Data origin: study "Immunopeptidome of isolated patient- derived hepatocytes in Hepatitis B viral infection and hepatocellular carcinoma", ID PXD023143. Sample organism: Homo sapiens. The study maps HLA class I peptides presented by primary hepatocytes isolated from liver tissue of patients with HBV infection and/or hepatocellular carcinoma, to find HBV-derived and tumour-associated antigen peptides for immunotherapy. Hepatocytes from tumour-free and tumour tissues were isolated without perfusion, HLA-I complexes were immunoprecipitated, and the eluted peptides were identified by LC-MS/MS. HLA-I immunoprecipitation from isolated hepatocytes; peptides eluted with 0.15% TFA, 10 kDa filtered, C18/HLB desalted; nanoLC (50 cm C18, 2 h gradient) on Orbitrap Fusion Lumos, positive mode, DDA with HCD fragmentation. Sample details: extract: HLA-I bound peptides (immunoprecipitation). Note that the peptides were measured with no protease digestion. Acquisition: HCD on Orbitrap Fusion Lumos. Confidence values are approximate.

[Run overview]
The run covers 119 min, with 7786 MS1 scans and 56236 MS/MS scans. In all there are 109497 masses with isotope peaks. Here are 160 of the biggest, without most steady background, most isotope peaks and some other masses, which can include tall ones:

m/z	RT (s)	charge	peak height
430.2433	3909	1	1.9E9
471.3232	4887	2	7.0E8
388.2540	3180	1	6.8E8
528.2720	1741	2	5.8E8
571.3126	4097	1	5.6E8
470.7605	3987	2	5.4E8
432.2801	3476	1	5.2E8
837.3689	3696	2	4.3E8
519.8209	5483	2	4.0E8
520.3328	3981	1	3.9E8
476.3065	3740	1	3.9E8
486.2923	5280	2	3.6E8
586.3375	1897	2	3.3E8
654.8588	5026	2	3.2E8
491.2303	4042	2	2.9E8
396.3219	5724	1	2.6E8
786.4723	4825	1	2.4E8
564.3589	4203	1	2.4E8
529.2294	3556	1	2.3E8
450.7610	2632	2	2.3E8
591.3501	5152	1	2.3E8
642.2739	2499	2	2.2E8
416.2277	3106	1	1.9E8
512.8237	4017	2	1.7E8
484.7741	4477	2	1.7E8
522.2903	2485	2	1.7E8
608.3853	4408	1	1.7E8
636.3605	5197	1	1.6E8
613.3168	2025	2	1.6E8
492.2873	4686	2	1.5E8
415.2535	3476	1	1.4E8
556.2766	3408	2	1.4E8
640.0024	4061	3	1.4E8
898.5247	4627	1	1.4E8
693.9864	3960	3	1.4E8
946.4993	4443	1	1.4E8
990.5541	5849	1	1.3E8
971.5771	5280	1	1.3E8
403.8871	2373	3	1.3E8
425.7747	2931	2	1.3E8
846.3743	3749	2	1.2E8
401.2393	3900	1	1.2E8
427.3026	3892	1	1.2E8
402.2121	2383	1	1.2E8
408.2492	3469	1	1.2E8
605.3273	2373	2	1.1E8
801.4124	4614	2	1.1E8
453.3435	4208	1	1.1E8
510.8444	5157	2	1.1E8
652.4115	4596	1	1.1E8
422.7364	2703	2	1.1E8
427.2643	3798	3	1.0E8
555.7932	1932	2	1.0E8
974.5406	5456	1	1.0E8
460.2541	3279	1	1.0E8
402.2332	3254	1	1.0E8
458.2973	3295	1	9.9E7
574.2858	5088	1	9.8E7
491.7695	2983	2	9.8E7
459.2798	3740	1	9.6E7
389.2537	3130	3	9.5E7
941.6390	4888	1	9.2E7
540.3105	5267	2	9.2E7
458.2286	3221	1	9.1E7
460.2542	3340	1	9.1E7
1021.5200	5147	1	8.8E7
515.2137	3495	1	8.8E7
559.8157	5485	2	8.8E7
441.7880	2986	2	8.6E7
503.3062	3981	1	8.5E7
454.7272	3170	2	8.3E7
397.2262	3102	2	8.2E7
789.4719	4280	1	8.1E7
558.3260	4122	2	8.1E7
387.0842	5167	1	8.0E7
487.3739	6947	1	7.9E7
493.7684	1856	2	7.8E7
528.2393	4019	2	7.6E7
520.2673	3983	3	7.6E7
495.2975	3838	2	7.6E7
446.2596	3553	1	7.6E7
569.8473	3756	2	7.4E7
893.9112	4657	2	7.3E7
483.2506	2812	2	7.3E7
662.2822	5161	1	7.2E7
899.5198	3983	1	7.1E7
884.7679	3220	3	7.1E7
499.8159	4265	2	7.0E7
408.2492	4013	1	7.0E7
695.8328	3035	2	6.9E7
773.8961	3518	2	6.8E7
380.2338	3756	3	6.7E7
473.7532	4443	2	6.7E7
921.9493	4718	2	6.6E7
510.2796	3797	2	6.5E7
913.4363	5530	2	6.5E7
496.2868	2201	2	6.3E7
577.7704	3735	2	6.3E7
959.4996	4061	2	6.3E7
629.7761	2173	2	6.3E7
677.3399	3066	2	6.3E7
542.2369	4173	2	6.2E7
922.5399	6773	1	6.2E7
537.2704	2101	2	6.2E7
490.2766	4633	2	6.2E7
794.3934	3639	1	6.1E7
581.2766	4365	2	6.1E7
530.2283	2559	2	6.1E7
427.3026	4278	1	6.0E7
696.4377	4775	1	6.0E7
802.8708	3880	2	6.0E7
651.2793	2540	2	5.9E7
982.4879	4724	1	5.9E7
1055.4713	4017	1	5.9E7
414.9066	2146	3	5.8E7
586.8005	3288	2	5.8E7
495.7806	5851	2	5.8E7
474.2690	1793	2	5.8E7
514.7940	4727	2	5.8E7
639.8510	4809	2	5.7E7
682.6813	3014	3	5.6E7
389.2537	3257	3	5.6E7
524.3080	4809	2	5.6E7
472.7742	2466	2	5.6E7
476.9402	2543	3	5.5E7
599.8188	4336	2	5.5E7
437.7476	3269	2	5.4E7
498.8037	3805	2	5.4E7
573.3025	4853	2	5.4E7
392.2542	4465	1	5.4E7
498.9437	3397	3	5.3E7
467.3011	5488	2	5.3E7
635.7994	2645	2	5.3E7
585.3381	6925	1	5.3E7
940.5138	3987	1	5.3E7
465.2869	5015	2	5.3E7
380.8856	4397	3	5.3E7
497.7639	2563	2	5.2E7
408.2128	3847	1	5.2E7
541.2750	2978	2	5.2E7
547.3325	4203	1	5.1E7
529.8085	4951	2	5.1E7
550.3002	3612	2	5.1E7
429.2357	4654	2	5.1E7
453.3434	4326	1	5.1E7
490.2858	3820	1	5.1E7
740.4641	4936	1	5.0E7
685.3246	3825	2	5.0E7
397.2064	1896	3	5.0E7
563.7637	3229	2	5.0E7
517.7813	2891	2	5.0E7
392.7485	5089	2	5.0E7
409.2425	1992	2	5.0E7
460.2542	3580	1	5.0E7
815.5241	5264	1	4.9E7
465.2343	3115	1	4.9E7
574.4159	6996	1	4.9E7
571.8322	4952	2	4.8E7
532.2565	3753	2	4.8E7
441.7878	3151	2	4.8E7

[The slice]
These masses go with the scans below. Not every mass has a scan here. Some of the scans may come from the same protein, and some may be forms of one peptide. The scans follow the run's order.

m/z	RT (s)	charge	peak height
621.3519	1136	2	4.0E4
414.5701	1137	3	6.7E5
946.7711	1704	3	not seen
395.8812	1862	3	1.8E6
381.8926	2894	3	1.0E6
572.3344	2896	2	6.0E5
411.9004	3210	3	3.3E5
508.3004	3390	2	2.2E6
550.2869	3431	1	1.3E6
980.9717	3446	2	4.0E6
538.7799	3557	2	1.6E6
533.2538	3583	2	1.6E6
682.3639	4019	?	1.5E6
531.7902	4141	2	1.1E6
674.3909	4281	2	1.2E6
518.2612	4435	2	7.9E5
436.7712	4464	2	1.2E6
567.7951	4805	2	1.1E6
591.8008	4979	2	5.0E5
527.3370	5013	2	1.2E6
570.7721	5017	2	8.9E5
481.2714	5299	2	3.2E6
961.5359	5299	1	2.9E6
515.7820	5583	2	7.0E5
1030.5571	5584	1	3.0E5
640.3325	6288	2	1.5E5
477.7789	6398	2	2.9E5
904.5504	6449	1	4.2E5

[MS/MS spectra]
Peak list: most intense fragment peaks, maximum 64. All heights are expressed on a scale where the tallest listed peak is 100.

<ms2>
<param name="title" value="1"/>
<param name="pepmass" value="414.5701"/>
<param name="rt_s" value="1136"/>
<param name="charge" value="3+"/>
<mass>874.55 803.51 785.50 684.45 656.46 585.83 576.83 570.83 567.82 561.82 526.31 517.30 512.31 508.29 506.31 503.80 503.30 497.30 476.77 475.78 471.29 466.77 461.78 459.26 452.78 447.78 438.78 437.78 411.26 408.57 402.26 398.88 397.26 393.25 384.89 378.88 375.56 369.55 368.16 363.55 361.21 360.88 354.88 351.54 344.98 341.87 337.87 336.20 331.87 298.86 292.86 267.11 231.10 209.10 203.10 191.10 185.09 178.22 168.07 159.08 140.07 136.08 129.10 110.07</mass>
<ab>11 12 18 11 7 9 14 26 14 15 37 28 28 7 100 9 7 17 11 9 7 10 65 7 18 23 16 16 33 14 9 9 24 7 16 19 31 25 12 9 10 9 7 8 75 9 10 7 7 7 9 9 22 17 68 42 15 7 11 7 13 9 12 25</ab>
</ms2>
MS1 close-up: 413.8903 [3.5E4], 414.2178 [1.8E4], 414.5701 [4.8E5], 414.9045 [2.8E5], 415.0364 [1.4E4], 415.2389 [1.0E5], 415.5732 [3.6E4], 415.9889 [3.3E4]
Peak annotations:
110.07,immonium H
191.10,y2
203.10,a2
209.10,internal HA
231.10,b2
267.11,internal EH
337.87,y9+++
368.16,b3
393.25,y7-H2O++
402.26,y7++
408.57,p-H2O+++
437.78,y8++
476.77,b8++
497.30,y9-H2O++
506.31,y9++
517.30,b9-H2O++
526.31,b9++
561.82,y10-H2O++
567.82,b10-H2O++
570.83,y10++
576.83,b10++
785.50,y7-H2O
803.51,y7
874.55,y8
Hits:
* TEHAKRKTVTA (confident)
From: Histone H4 (H4C1, P62805) (or a close relative)

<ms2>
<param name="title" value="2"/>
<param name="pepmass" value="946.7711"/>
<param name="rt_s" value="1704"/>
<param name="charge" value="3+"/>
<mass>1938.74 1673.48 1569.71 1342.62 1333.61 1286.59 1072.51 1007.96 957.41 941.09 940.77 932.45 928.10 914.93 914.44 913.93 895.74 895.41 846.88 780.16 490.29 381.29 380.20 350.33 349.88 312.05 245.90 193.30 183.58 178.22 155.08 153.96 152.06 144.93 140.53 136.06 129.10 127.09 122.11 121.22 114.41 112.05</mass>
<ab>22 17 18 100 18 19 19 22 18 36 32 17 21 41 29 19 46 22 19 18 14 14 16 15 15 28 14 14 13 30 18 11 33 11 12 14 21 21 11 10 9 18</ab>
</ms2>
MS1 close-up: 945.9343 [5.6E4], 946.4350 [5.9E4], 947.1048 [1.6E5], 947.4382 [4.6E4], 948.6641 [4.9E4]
Peak annotations: no assignments
Hits: no reliable match

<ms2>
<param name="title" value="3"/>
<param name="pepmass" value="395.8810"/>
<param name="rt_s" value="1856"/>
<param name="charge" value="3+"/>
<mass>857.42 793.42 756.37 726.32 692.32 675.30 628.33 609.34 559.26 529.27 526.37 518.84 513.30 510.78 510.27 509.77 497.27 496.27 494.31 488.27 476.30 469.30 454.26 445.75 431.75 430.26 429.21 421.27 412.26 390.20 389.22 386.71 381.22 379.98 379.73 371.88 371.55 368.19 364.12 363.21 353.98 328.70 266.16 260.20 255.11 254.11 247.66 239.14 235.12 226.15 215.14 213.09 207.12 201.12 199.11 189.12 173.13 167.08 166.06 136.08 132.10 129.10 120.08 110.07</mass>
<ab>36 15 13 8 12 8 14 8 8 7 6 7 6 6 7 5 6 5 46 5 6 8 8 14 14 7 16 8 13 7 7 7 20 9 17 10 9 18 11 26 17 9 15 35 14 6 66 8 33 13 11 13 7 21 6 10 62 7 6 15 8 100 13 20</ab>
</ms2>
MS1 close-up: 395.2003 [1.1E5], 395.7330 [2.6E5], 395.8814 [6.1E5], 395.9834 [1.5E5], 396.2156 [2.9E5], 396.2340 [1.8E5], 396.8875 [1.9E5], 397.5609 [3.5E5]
Peak annotations:
110.07,immonium H
132.10,y1
199.11,b2-NH3
207.12,b4-NH3++
239.14,y4-NH3++
247.66,y4++
260.20,y2
363.21,internal PHK
364.12,internal TM[+15.9949]D
390.20,p-NH3+++
412.26,b4-H2O
429.21,y7++
430.26,b4
476.30,y4-H2O
494.31,y4
497.27,y9-CH4SO++
513.30,b5-CH4SO
529.27,y9++
609.34,y5
628.33,b6-CH4SO
675.30,b6-NH3
692.32,b6
756.37,y6
793.42,y7-CH4SO
857.42,y7
Hits:
* KSLTM[+15.9949]DPHKL (confident)
From: Protein MTSS 1 (MTSS1, O43312)

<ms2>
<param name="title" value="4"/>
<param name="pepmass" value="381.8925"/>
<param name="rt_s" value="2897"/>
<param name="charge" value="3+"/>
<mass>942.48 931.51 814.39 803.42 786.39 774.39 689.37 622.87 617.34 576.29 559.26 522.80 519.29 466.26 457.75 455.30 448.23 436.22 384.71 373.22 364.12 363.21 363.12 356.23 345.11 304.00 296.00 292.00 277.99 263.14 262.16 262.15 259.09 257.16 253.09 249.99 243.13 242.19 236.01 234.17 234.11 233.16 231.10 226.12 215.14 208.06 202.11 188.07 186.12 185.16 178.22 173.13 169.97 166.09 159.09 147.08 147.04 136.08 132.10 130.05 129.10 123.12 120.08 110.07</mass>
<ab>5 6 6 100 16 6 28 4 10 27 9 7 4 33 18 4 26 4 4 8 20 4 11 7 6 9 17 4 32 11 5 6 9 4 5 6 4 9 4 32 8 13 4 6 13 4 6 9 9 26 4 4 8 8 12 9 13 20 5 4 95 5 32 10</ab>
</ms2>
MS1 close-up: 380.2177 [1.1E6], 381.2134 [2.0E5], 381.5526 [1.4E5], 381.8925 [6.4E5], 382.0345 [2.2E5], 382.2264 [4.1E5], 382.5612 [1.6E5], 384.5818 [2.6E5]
Peak annotations:
159.09,immonium W
185.16,a2
356.23,internal IKN
448.23,y3
455.30,b4
457.75,y7-NH3++
466.26,y7++
522.80,y8++
559.26,y4-NH3
576.29,y4
689.37,y5
786.39,y6-NH3
803.42,y6
931.51,y7
Hits:
* VIKNLQSRW (confident)
From: Telomere-associated protein RIF1 (RIF1, Q5UIP0)

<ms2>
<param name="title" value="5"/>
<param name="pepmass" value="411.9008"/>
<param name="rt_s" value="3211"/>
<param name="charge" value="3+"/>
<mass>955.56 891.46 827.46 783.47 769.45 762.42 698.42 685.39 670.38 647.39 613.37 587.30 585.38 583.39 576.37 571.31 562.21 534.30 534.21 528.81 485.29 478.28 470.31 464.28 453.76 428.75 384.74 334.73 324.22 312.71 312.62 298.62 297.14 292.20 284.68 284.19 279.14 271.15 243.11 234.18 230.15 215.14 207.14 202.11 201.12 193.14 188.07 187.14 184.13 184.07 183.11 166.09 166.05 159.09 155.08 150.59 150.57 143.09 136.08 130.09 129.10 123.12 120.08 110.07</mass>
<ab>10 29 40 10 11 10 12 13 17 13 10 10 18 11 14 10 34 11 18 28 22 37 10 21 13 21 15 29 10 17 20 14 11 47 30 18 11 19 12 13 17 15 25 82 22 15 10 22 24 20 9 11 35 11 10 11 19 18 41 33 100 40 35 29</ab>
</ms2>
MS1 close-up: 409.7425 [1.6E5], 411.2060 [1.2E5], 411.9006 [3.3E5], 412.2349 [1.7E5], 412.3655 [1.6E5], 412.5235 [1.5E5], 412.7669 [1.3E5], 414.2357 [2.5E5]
Peak annotations:
166.05,y1
187.14,a2
215.14,b2
279.14,y2
428.75,b7++
470.31,y4-CH4SO
478.28,b8++
534.30,y4
583.39,y5-CH4SO
587.30,b5
647.39,y5
698.42,y6-CH4SO
762.42,y6
827.46,y7-CH4SO
891.46,y7
955.56,b8
Hits:
* LTKEDLRVLM[+15.9949] (confident)
From: Protein S100-A10 (S100A10, P60903)

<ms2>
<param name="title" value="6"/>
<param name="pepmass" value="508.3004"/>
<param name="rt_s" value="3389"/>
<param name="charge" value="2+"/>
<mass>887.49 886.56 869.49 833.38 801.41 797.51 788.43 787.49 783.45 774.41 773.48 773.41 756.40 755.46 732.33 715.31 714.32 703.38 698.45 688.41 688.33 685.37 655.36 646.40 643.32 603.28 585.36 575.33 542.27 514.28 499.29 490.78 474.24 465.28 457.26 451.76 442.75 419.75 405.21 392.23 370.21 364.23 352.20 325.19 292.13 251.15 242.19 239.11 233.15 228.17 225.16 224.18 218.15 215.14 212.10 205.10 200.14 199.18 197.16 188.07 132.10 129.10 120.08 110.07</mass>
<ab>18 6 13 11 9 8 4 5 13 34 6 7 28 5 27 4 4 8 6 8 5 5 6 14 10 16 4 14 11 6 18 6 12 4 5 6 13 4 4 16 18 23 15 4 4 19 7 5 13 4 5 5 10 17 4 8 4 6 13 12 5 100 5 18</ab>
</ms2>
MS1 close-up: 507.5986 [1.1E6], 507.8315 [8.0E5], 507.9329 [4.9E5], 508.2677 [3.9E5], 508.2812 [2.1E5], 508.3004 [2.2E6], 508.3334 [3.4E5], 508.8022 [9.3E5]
Peak annotations:
110.07,immonium H
132.10,y1
215.14,y2-H2O
224.18,b2-H2O
225.16,b2-NH3
233.15,y2
242.19,b2
292.13,internal AGY
352.20,y3-H2O
370.21,y3
392.23,b7++
405.21,internal LAGY
442.75,b8++
465.28,y4-H2O
499.29,p-H2O++
646.40,b6
685.37,y6-H2O
703.38,y6
756.40,y7-H2O
774.41,y7
783.45,b7
869.49,y8-H2O
887.49,y8
Hits:
* KLAGYLHTL (confident)
From: Phosphatidylcholine-sterol acyltransferase (LCAT, P04180)

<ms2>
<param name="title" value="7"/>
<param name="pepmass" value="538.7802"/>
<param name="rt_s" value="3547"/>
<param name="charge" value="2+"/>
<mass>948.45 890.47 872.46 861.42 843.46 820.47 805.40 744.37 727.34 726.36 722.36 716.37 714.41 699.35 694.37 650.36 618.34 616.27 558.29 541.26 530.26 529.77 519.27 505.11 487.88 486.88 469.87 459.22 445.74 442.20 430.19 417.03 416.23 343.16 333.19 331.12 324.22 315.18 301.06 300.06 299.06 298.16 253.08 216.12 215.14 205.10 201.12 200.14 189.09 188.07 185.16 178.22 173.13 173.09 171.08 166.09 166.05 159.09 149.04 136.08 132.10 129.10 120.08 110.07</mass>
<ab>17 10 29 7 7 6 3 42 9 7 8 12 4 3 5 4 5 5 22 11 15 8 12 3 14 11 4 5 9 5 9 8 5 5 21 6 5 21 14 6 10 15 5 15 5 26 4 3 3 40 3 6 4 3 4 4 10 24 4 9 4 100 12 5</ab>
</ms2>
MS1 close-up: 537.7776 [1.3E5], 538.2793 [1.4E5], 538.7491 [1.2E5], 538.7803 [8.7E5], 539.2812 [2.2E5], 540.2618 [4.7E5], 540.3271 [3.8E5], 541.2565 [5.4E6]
Peak annotations:
159.09,immonium W
205.10,y1
315.18,y2-H2O
331.12,internal SNE
333.19,y2
343.16,internal NEV
430.19,internal SNEV
442.20,b4-NH3
459.22,b4
519.27,y3
529.77,p-H2O++
530.26,p-NH3++
541.26,b5-NH3
558.29,b5
618.34,y4
716.37,a6
726.36,b6-H2O
727.34,b6-NH3
744.37,b6
861.42,y6
872.46,b7
948.45,y7
Hits:
* KSNEVWKW (confident)
From: C-type lectin domain family 1 member B (CLEC1B, Q9P126)

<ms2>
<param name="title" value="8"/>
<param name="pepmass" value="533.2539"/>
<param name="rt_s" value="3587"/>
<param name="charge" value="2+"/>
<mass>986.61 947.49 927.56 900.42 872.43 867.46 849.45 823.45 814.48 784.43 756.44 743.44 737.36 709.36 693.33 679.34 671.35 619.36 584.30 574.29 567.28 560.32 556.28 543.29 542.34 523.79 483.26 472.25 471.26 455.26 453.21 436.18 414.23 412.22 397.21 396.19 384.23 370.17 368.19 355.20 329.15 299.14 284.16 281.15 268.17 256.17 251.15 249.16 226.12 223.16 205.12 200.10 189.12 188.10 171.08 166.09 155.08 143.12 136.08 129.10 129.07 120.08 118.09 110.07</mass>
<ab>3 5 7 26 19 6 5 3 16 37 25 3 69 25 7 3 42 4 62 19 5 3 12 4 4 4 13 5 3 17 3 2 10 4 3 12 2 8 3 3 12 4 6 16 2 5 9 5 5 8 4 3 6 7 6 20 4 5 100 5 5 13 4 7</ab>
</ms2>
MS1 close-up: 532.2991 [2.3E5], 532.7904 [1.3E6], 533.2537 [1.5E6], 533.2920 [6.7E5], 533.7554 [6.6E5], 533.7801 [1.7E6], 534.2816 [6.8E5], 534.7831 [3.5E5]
Peak annotations:
110.07,immonium H
120.08,immonium F
136.08,immonium Y
166.09,y1
200.10,b2
256.17,internal AAL
329.15,y2
384.23,b4
471.26,b5
709.36,a7
737.36,b7
872.43,a8
900.42,b8
Hits:
* QAALSHEYF (tentative)
From: Cyclin-dependent kinase 14 (CDK14, O94921), if the peptide is right

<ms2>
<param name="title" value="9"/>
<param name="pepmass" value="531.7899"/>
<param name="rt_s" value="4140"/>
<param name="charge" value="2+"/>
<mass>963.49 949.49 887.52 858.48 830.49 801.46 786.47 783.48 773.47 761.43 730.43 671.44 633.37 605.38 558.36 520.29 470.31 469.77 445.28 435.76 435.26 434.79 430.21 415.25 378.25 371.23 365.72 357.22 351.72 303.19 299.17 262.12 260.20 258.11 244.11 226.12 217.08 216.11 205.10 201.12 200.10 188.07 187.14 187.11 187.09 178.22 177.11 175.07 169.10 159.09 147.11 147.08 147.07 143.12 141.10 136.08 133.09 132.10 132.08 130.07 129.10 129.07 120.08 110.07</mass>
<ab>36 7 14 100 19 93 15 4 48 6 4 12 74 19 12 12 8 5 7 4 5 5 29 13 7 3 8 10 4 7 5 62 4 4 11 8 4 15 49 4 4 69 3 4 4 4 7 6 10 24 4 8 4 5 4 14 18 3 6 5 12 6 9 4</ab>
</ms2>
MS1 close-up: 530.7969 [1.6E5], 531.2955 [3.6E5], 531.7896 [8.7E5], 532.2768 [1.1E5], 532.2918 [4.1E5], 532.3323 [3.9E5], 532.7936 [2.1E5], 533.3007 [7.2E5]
Peak annotations:
129.07,internal AG
136.08,immonium Y
141.10,internal PA-CO
159.09,immonium W
169.10,internal PA
187.09,y1-H2O
201.12,b2
205.10,y1
226.12,internal PAG
244.11,y2-H2O
262.12,y2
357.22,b3
365.72,b6++
430.21,y4
470.31,b4
520.29,internal SRIY
605.38,a5
633.37,b5
730.43,b6
773.47,a7
801.46,b7
830.49,a8
858.48,b8
949.49,y8
Hits:
* LSRIYPAGW (confident)
From: 1-phosphatidylinositol 4,5-bisphosphate phosphodiesterase delta-1 (PLCD1, P51178)

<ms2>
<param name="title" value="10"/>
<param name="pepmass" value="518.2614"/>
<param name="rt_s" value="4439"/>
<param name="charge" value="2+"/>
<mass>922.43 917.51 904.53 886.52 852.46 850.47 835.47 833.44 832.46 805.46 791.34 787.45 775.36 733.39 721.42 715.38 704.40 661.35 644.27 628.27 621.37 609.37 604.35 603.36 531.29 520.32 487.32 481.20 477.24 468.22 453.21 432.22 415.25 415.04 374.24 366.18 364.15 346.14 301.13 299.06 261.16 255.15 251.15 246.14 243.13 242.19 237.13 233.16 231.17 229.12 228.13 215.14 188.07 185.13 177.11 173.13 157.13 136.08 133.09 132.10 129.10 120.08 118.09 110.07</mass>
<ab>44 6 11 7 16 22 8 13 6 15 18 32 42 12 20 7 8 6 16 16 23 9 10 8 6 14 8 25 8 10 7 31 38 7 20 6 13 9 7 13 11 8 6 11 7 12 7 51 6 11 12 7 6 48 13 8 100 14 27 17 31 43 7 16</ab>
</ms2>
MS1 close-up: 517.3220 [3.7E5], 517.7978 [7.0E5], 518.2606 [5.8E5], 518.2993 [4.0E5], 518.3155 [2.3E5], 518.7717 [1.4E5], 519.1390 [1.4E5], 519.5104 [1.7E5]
Peak annotations:
110.07,immonium H
120.08,immonium F
132.10,y1
136.08,immonium Y
233.16,a2
261.16,b2
366.18,internal EVH
432.22,y3
481.20,internal DEVH
531.29,y4
775.36,y6
922.43,y7
Hits:
* IFDEVHYL (tentative)
* IFDEVHYI (doubtful)
From: Probable ATP-dependent RNA helicase DDX60-like (DDX60L, Q5H9U9) (or a close relative)
Probable co-eluting peptide: ALESFLKQV, charge 2, m/z 517.80; its peaks: y1 118.09, b2 185.13, y2 246.14, y3 374.24, y4 487.32, b6 661.35, y6 721.42, y7 850.47, b8 917.51

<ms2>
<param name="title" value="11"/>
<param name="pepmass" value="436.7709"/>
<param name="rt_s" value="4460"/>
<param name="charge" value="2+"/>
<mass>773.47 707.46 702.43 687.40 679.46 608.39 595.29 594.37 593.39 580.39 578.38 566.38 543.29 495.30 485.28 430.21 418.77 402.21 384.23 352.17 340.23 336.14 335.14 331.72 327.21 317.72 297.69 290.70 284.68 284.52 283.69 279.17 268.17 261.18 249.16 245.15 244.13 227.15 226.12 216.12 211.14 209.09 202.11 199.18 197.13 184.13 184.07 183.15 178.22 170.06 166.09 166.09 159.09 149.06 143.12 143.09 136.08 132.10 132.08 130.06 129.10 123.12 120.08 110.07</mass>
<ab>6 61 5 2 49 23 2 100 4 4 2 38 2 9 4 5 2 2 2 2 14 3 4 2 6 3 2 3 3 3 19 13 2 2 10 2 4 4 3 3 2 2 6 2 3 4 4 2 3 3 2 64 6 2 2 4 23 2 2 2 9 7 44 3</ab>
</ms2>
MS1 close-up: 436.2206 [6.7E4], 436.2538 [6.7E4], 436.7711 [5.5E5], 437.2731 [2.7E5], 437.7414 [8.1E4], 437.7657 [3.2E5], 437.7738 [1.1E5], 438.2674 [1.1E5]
Peak annotations:
120.08,immonium F
143.12,a2
166.09,y1
183.15,internal PL-CO
211.14,internal PL
268.17,internal GPL
279.17,y2
297.69,b6++
327.21,b3
384.23,b4
566.38,a6
594.37,b6
679.46,a7
702.43,y6
707.46,b7
773.47,y7
Hits:
* VARGPLLF (confident)
From: StAR-related lipid transfer protein 3 (STARD3, Q14849)

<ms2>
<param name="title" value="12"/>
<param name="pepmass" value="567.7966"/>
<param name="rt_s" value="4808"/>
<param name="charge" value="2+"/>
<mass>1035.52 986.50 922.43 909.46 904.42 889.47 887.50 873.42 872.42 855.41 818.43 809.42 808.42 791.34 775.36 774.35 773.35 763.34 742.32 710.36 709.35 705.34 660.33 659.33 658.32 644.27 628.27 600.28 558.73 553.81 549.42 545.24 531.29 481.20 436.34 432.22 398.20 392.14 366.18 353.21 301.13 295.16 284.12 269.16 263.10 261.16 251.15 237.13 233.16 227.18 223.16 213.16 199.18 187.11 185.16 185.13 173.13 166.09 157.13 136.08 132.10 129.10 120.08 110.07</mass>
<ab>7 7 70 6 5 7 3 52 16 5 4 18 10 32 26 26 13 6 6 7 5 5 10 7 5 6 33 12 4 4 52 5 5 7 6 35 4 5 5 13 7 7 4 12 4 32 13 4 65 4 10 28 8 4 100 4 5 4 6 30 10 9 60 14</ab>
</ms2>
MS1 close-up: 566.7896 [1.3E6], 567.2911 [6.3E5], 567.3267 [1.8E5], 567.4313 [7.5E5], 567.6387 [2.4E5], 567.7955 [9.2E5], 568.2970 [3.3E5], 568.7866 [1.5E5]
Peak annotations:
110.07,immonium H
120.08,immonium F
132.10,y1
136.08,immonium Y
185.16,a2
213.16,b2
233.16,internal IF-CO
237.13,internal VH
261.16,internal IF
263.10,internal FD
295.16,y2
301.13,internal HY
366.18,internal EVH
392.14,internal FDE
432.22,y3
481.20,internal DEVH
531.29,y4
660.33,y5
775.36,y6
904.42,y7-H2O
922.43,y7
1035.52,y8
Hits:
* VIFDEVHYL (leaning)
* VIFDEVHYI (doubtful)
From: Probable ATP-dependent RNA helicase DDX60-like (DDX60L, Q5H9U9) (or a close relative)

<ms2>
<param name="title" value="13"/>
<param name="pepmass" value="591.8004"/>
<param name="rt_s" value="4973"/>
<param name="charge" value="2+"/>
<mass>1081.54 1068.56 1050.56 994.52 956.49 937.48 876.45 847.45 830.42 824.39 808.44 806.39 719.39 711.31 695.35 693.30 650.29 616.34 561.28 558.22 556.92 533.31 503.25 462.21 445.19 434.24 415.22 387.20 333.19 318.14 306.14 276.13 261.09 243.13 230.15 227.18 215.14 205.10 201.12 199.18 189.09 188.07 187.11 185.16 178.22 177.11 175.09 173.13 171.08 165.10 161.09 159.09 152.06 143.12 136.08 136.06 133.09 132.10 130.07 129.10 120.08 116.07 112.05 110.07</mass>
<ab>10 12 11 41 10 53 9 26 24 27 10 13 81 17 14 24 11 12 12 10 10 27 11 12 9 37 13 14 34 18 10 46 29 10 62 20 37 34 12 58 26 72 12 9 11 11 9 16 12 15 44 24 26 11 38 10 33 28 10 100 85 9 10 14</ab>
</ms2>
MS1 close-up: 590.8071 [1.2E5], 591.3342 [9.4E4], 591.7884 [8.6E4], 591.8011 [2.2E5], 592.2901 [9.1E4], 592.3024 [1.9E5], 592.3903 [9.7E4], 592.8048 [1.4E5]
Peak annotations:
120.08,immonium F
159.09,immonium W
161.09,a2
171.08,b2-H2O
189.09,b2
205.10,y1
318.14,b3-H2O
333.19,y2
387.20,internal WVT
415.22,y6-H2O++
434.24,y3
462.21,internal FQW
533.31,y4
561.28,internal FQWV
650.29,b5
719.39,y5
830.42,y6-NH3
847.45,y6
994.52,y7
1081.54,y8
Hits:
* TSFQWVTKW (confident)
From: Serine/threonine-protein kinase PLK2 (PLK2, Q9NYY3)

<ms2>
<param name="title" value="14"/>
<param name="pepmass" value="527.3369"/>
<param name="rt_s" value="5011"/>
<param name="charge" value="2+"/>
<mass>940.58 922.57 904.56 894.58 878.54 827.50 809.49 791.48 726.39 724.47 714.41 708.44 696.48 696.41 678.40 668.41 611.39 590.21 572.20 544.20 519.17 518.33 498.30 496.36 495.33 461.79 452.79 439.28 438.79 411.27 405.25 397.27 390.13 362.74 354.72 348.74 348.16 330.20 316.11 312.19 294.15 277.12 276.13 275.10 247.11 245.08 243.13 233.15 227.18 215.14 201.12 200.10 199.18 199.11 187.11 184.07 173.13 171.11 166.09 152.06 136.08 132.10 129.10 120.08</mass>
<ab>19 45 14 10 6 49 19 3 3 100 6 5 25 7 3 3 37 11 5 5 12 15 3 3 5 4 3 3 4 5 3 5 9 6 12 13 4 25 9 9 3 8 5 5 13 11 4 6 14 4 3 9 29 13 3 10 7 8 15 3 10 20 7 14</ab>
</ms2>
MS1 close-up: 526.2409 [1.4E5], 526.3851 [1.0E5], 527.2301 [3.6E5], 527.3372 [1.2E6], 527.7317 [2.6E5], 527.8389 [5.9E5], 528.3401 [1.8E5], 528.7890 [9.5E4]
Peak annotations:
132.10,y1
171.11,internal PT-CO
199.11,internal PT
199.18,a2
215.14,y2-H2O
227.18,b2
233.15,y2
312.19,y3-H2O
330.20,y3
362.74,b6++
405.25,y7-H2O++
411.27,b7++
452.79,b8-H2O++
461.79,b8++
496.36,b4
498.30,internal LLRD
518.33,p-H2O++
611.39,b5
696.41,y6-H2O
696.48,a6
714.41,y6
724.47,b6
809.49,y7-H2O
827.50,y7
894.58,a8
904.56,b8-H2O
922.57,b8
940.58,y8
Hits:
* ILLRDLPTL (confident)
From: Membrane protein FAM174B (FAM174B, Q3ZCQ3)

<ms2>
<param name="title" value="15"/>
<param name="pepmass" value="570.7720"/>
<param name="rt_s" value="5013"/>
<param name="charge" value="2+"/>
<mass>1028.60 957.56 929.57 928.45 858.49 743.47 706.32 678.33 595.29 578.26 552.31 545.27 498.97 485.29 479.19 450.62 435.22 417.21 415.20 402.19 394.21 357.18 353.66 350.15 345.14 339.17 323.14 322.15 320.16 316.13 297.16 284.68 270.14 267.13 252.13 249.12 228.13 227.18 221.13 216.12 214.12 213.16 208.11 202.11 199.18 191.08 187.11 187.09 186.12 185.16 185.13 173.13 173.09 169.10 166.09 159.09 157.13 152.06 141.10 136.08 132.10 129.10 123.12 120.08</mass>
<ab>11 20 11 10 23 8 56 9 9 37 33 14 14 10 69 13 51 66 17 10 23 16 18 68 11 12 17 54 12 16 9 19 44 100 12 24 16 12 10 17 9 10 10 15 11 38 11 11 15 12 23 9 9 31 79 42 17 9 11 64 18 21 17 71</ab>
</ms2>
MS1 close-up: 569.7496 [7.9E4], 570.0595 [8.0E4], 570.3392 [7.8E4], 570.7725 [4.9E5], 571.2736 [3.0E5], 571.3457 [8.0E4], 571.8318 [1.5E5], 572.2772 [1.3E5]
Peak annotations:
120.08,immonium F
136.08,immonium Y
141.10,internal PA-CO
159.09,immonium W
166.09,y1
169.10,internal PA
173.09,internal AT
228.13,internal VQ
249.12,y2-H2O
252.13,internal PAT-H2O
267.13,y2
270.14,internal PAT
297.16,internal QPA
316.13,internal WE
320.16,y3-H2O
322.15,a2
339.17,internal EVQ-H2O
350.15,b2
357.18,internal EVQ
415.20,internal WEV
417.21,y4-H2O
435.22,y4
479.19,b3
545.27,y5-H2O
578.26,b4
678.33,a5
706.32,b5
Hits:
* YWEVQPATF (confident)
From: Biglycan (BGN, P21810)

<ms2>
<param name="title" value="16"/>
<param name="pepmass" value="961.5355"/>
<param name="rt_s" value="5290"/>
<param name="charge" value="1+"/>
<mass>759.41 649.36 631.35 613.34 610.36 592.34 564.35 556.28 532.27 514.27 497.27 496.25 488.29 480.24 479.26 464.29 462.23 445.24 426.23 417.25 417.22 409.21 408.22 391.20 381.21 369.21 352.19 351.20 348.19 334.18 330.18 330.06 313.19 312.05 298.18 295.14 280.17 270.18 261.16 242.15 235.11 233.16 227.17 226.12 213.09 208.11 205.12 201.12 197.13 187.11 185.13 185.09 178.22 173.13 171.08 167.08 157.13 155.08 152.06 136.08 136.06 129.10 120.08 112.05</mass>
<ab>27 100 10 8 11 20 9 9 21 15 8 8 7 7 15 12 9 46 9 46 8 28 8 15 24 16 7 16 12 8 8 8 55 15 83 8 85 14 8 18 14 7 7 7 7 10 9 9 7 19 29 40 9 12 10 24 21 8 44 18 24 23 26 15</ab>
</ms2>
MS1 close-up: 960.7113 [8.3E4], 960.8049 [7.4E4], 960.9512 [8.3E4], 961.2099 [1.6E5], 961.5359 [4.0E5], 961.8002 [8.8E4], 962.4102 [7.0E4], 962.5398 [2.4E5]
Peak annotations:
120.08,immonium F
157.13,a2
185.13,b2
187.11,y2-H2O
205.12,y2
280.17,internal PSI-H2O
298.18,internal PSI
313.19,b3
330.18,internal SIF-H2O
334.18,y3-H2O
348.19,internal SIF
352.19,y3
426.23,internal LQPS
445.24,internal PSIF
479.26,b5-H2O
480.24,b5-NH3
497.27,b5
532.27,internal PSIFS
592.34,b6-H2O
610.36,b6
631.35,y6-H2O
649.36,y6
759.41,y7-H2O
Hits:
* ALQPSIFSV (confident)
From: Organic solute transporter subunit alpha (SLC51A, Q86UW1)

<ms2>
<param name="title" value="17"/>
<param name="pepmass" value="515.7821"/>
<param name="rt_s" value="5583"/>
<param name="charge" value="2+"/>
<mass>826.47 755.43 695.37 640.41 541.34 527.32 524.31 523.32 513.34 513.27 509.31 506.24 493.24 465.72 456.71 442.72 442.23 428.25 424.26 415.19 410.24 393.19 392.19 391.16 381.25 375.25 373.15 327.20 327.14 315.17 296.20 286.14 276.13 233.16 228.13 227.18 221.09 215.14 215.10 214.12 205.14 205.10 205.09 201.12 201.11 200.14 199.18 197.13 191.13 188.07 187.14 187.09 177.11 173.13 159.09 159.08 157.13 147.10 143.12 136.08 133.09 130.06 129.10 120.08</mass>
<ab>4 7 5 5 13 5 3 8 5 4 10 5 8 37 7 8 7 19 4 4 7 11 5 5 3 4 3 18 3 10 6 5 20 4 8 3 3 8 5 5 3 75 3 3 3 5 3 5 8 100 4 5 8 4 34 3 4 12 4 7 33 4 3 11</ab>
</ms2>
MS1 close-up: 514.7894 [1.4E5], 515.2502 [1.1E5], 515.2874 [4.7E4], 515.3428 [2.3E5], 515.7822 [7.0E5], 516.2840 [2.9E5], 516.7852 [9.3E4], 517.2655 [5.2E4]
Peak annotations:
159.09,immonium W
187.09,y1-H2O
187.14,a2
197.13,b2-H2O
205.10,y1
215.14,b2
276.13,y2
286.14,internal VDA
296.20,b3-H2O
315.17,internal TVN
327.20,internal VNL
373.15,y3-H2O
391.16,y3
410.24,b4-H2O
428.25,b4
442.23,internal NLVD
513.34,a5
523.32,b5-H2O
524.31,b5-NH3
541.34,b5
640.41,b6
755.43,b7
826.47,b8
Hits:
* ITVNLVDAW (confident)
From: WASH complex subunit 5 (WASHC5, Q12768)

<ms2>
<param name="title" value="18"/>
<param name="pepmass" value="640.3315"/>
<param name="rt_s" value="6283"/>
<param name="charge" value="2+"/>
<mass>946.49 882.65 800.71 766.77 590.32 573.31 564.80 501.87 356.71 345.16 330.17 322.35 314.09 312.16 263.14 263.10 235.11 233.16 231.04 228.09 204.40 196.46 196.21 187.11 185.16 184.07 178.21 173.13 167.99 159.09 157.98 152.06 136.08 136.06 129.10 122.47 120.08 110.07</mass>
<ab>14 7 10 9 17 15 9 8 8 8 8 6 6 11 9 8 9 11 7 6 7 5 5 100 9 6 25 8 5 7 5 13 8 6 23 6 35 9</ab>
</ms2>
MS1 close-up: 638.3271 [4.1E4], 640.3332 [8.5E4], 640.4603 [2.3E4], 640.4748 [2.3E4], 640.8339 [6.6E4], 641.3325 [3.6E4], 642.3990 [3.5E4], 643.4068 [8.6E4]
Peak annotations: no assignments
Hits: no peptide assigned

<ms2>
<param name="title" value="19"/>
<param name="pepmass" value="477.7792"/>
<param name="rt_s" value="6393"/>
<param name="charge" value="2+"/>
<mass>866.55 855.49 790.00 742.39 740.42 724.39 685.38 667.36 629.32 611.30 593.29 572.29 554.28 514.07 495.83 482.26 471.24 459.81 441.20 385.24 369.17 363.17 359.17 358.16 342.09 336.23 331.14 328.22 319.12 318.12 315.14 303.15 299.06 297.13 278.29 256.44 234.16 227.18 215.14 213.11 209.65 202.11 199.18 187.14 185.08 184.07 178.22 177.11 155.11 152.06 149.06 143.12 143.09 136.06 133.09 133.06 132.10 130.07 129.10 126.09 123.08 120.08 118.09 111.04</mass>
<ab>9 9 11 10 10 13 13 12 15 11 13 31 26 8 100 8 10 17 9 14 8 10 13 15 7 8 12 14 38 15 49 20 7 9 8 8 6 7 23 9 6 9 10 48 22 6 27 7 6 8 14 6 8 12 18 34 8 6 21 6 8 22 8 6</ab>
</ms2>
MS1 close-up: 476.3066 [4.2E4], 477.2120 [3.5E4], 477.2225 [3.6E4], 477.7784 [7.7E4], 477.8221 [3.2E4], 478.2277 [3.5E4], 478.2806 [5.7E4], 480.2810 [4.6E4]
Peak annotations:
118.09,y1
369.17,b4
482.26,b5
593.29,b6-H2O
611.30,b6
724.39,b7
Hits:
* PSPSLELLV (doubtful)
* TLIPDSLPV (doubtful)

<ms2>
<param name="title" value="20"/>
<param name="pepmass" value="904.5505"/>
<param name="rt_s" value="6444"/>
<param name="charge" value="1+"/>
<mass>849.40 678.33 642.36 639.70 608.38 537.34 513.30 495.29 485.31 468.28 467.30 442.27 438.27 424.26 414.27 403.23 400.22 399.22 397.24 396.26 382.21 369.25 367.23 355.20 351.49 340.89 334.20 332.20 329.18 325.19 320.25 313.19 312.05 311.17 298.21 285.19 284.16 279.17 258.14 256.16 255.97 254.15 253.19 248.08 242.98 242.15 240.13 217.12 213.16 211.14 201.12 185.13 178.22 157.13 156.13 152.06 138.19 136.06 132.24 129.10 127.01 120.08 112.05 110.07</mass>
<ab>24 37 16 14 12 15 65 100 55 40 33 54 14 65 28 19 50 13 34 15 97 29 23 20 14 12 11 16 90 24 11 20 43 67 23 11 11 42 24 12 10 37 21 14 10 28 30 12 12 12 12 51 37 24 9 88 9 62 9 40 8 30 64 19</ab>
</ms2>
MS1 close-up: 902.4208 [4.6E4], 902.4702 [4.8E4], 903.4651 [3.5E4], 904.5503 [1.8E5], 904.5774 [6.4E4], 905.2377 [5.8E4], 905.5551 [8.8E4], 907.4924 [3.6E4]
Peak annotations:
120.08,immonium F
157.13,a2
185.13,b2
240.13,internal LGS-H2O
242.15,b3
258.14,internal LGS
279.17,y2
298.21,internal IAI
311.17,b4-H2O
329.18,b4
332.20,internal AIF
414.27,a5
424.26,b5-H2O
442.27,b5
485.31,a6
495.29,b6-H2O
513.30,b6
608.38,b7-H2O
Hits:
* ALGSIAIFL (fairly confident)
From: Organic solute transporter subunit alpha (SLC51A, Q86UW1)

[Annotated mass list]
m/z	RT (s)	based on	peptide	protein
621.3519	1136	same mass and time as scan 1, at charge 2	TEHAKRKTVTA	H4C1 (or a close relative)
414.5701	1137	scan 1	TEHAKRKTVTA	H4C1 (or a close relative)
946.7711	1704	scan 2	no label	-
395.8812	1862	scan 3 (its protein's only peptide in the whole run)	KSLTM[+15.9949]DPHKL	MTSS1 (rests on one peptide)
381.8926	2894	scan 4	VIKNLQSRW	RIF1
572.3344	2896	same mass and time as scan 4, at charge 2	VIKNLQSRW	RIF1
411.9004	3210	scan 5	LTKEDLRVLM[+15.9949]	S100A10
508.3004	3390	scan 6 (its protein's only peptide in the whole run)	KLAGYLHTL	LCAT (rests on one peptide)
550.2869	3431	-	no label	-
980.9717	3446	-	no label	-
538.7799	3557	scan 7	KSNEVWKW	CLEC1B
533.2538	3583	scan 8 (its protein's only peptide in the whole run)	QAALSHEYF (only a guess)	CDK14, if the peptide is right (rests on one peptide)
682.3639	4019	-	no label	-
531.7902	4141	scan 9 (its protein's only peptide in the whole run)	LSRIYPAGW	PLCD1 (rests on one peptide)
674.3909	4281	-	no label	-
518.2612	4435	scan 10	IFDEVHYL (I or L uncertain)	DDX60L (or a close relative)
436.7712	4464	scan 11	VARGPLLF	STARD3
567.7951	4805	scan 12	VIFDEVHYL (I or L uncertain)	DDX60L (or a close relative)
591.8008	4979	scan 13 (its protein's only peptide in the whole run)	TSFQWVTKW	PLK2 (rests on one peptide)
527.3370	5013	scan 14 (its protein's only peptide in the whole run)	ILLRDLPTL	FAM174B (rests on one peptide)
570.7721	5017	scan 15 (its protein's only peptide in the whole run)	YWEVQPATF	BGN (rests on one peptide)
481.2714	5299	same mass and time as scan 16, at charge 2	ALQPSIFSV	SLC51A
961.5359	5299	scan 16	ALQPSIFSV	SLC51A
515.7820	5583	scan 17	ITVNLVDAW	WASHC5
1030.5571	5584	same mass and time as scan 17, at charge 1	ITVNLVDAW	WASHC5
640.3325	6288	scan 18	no label	-
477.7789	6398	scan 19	PSPSLELLV (only a guess)	-
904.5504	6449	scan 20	ALGSIAIFL	SLC51A

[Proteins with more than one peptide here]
- Scans 10 and 12: 2 peptides of Probable ATP-dependent RNA helicase DDX60-like (DDX60L, Q5H9U9). These scans cover residues 866-874 of its 1706 residues. Each could also come from a close relative.
- Scans 16 and 20: 2 peptides of Organic solute transporter subunit alpha (SLC51A, Q86UW1). These scans cover residues 61-69 and 267-275 of its 340 residues.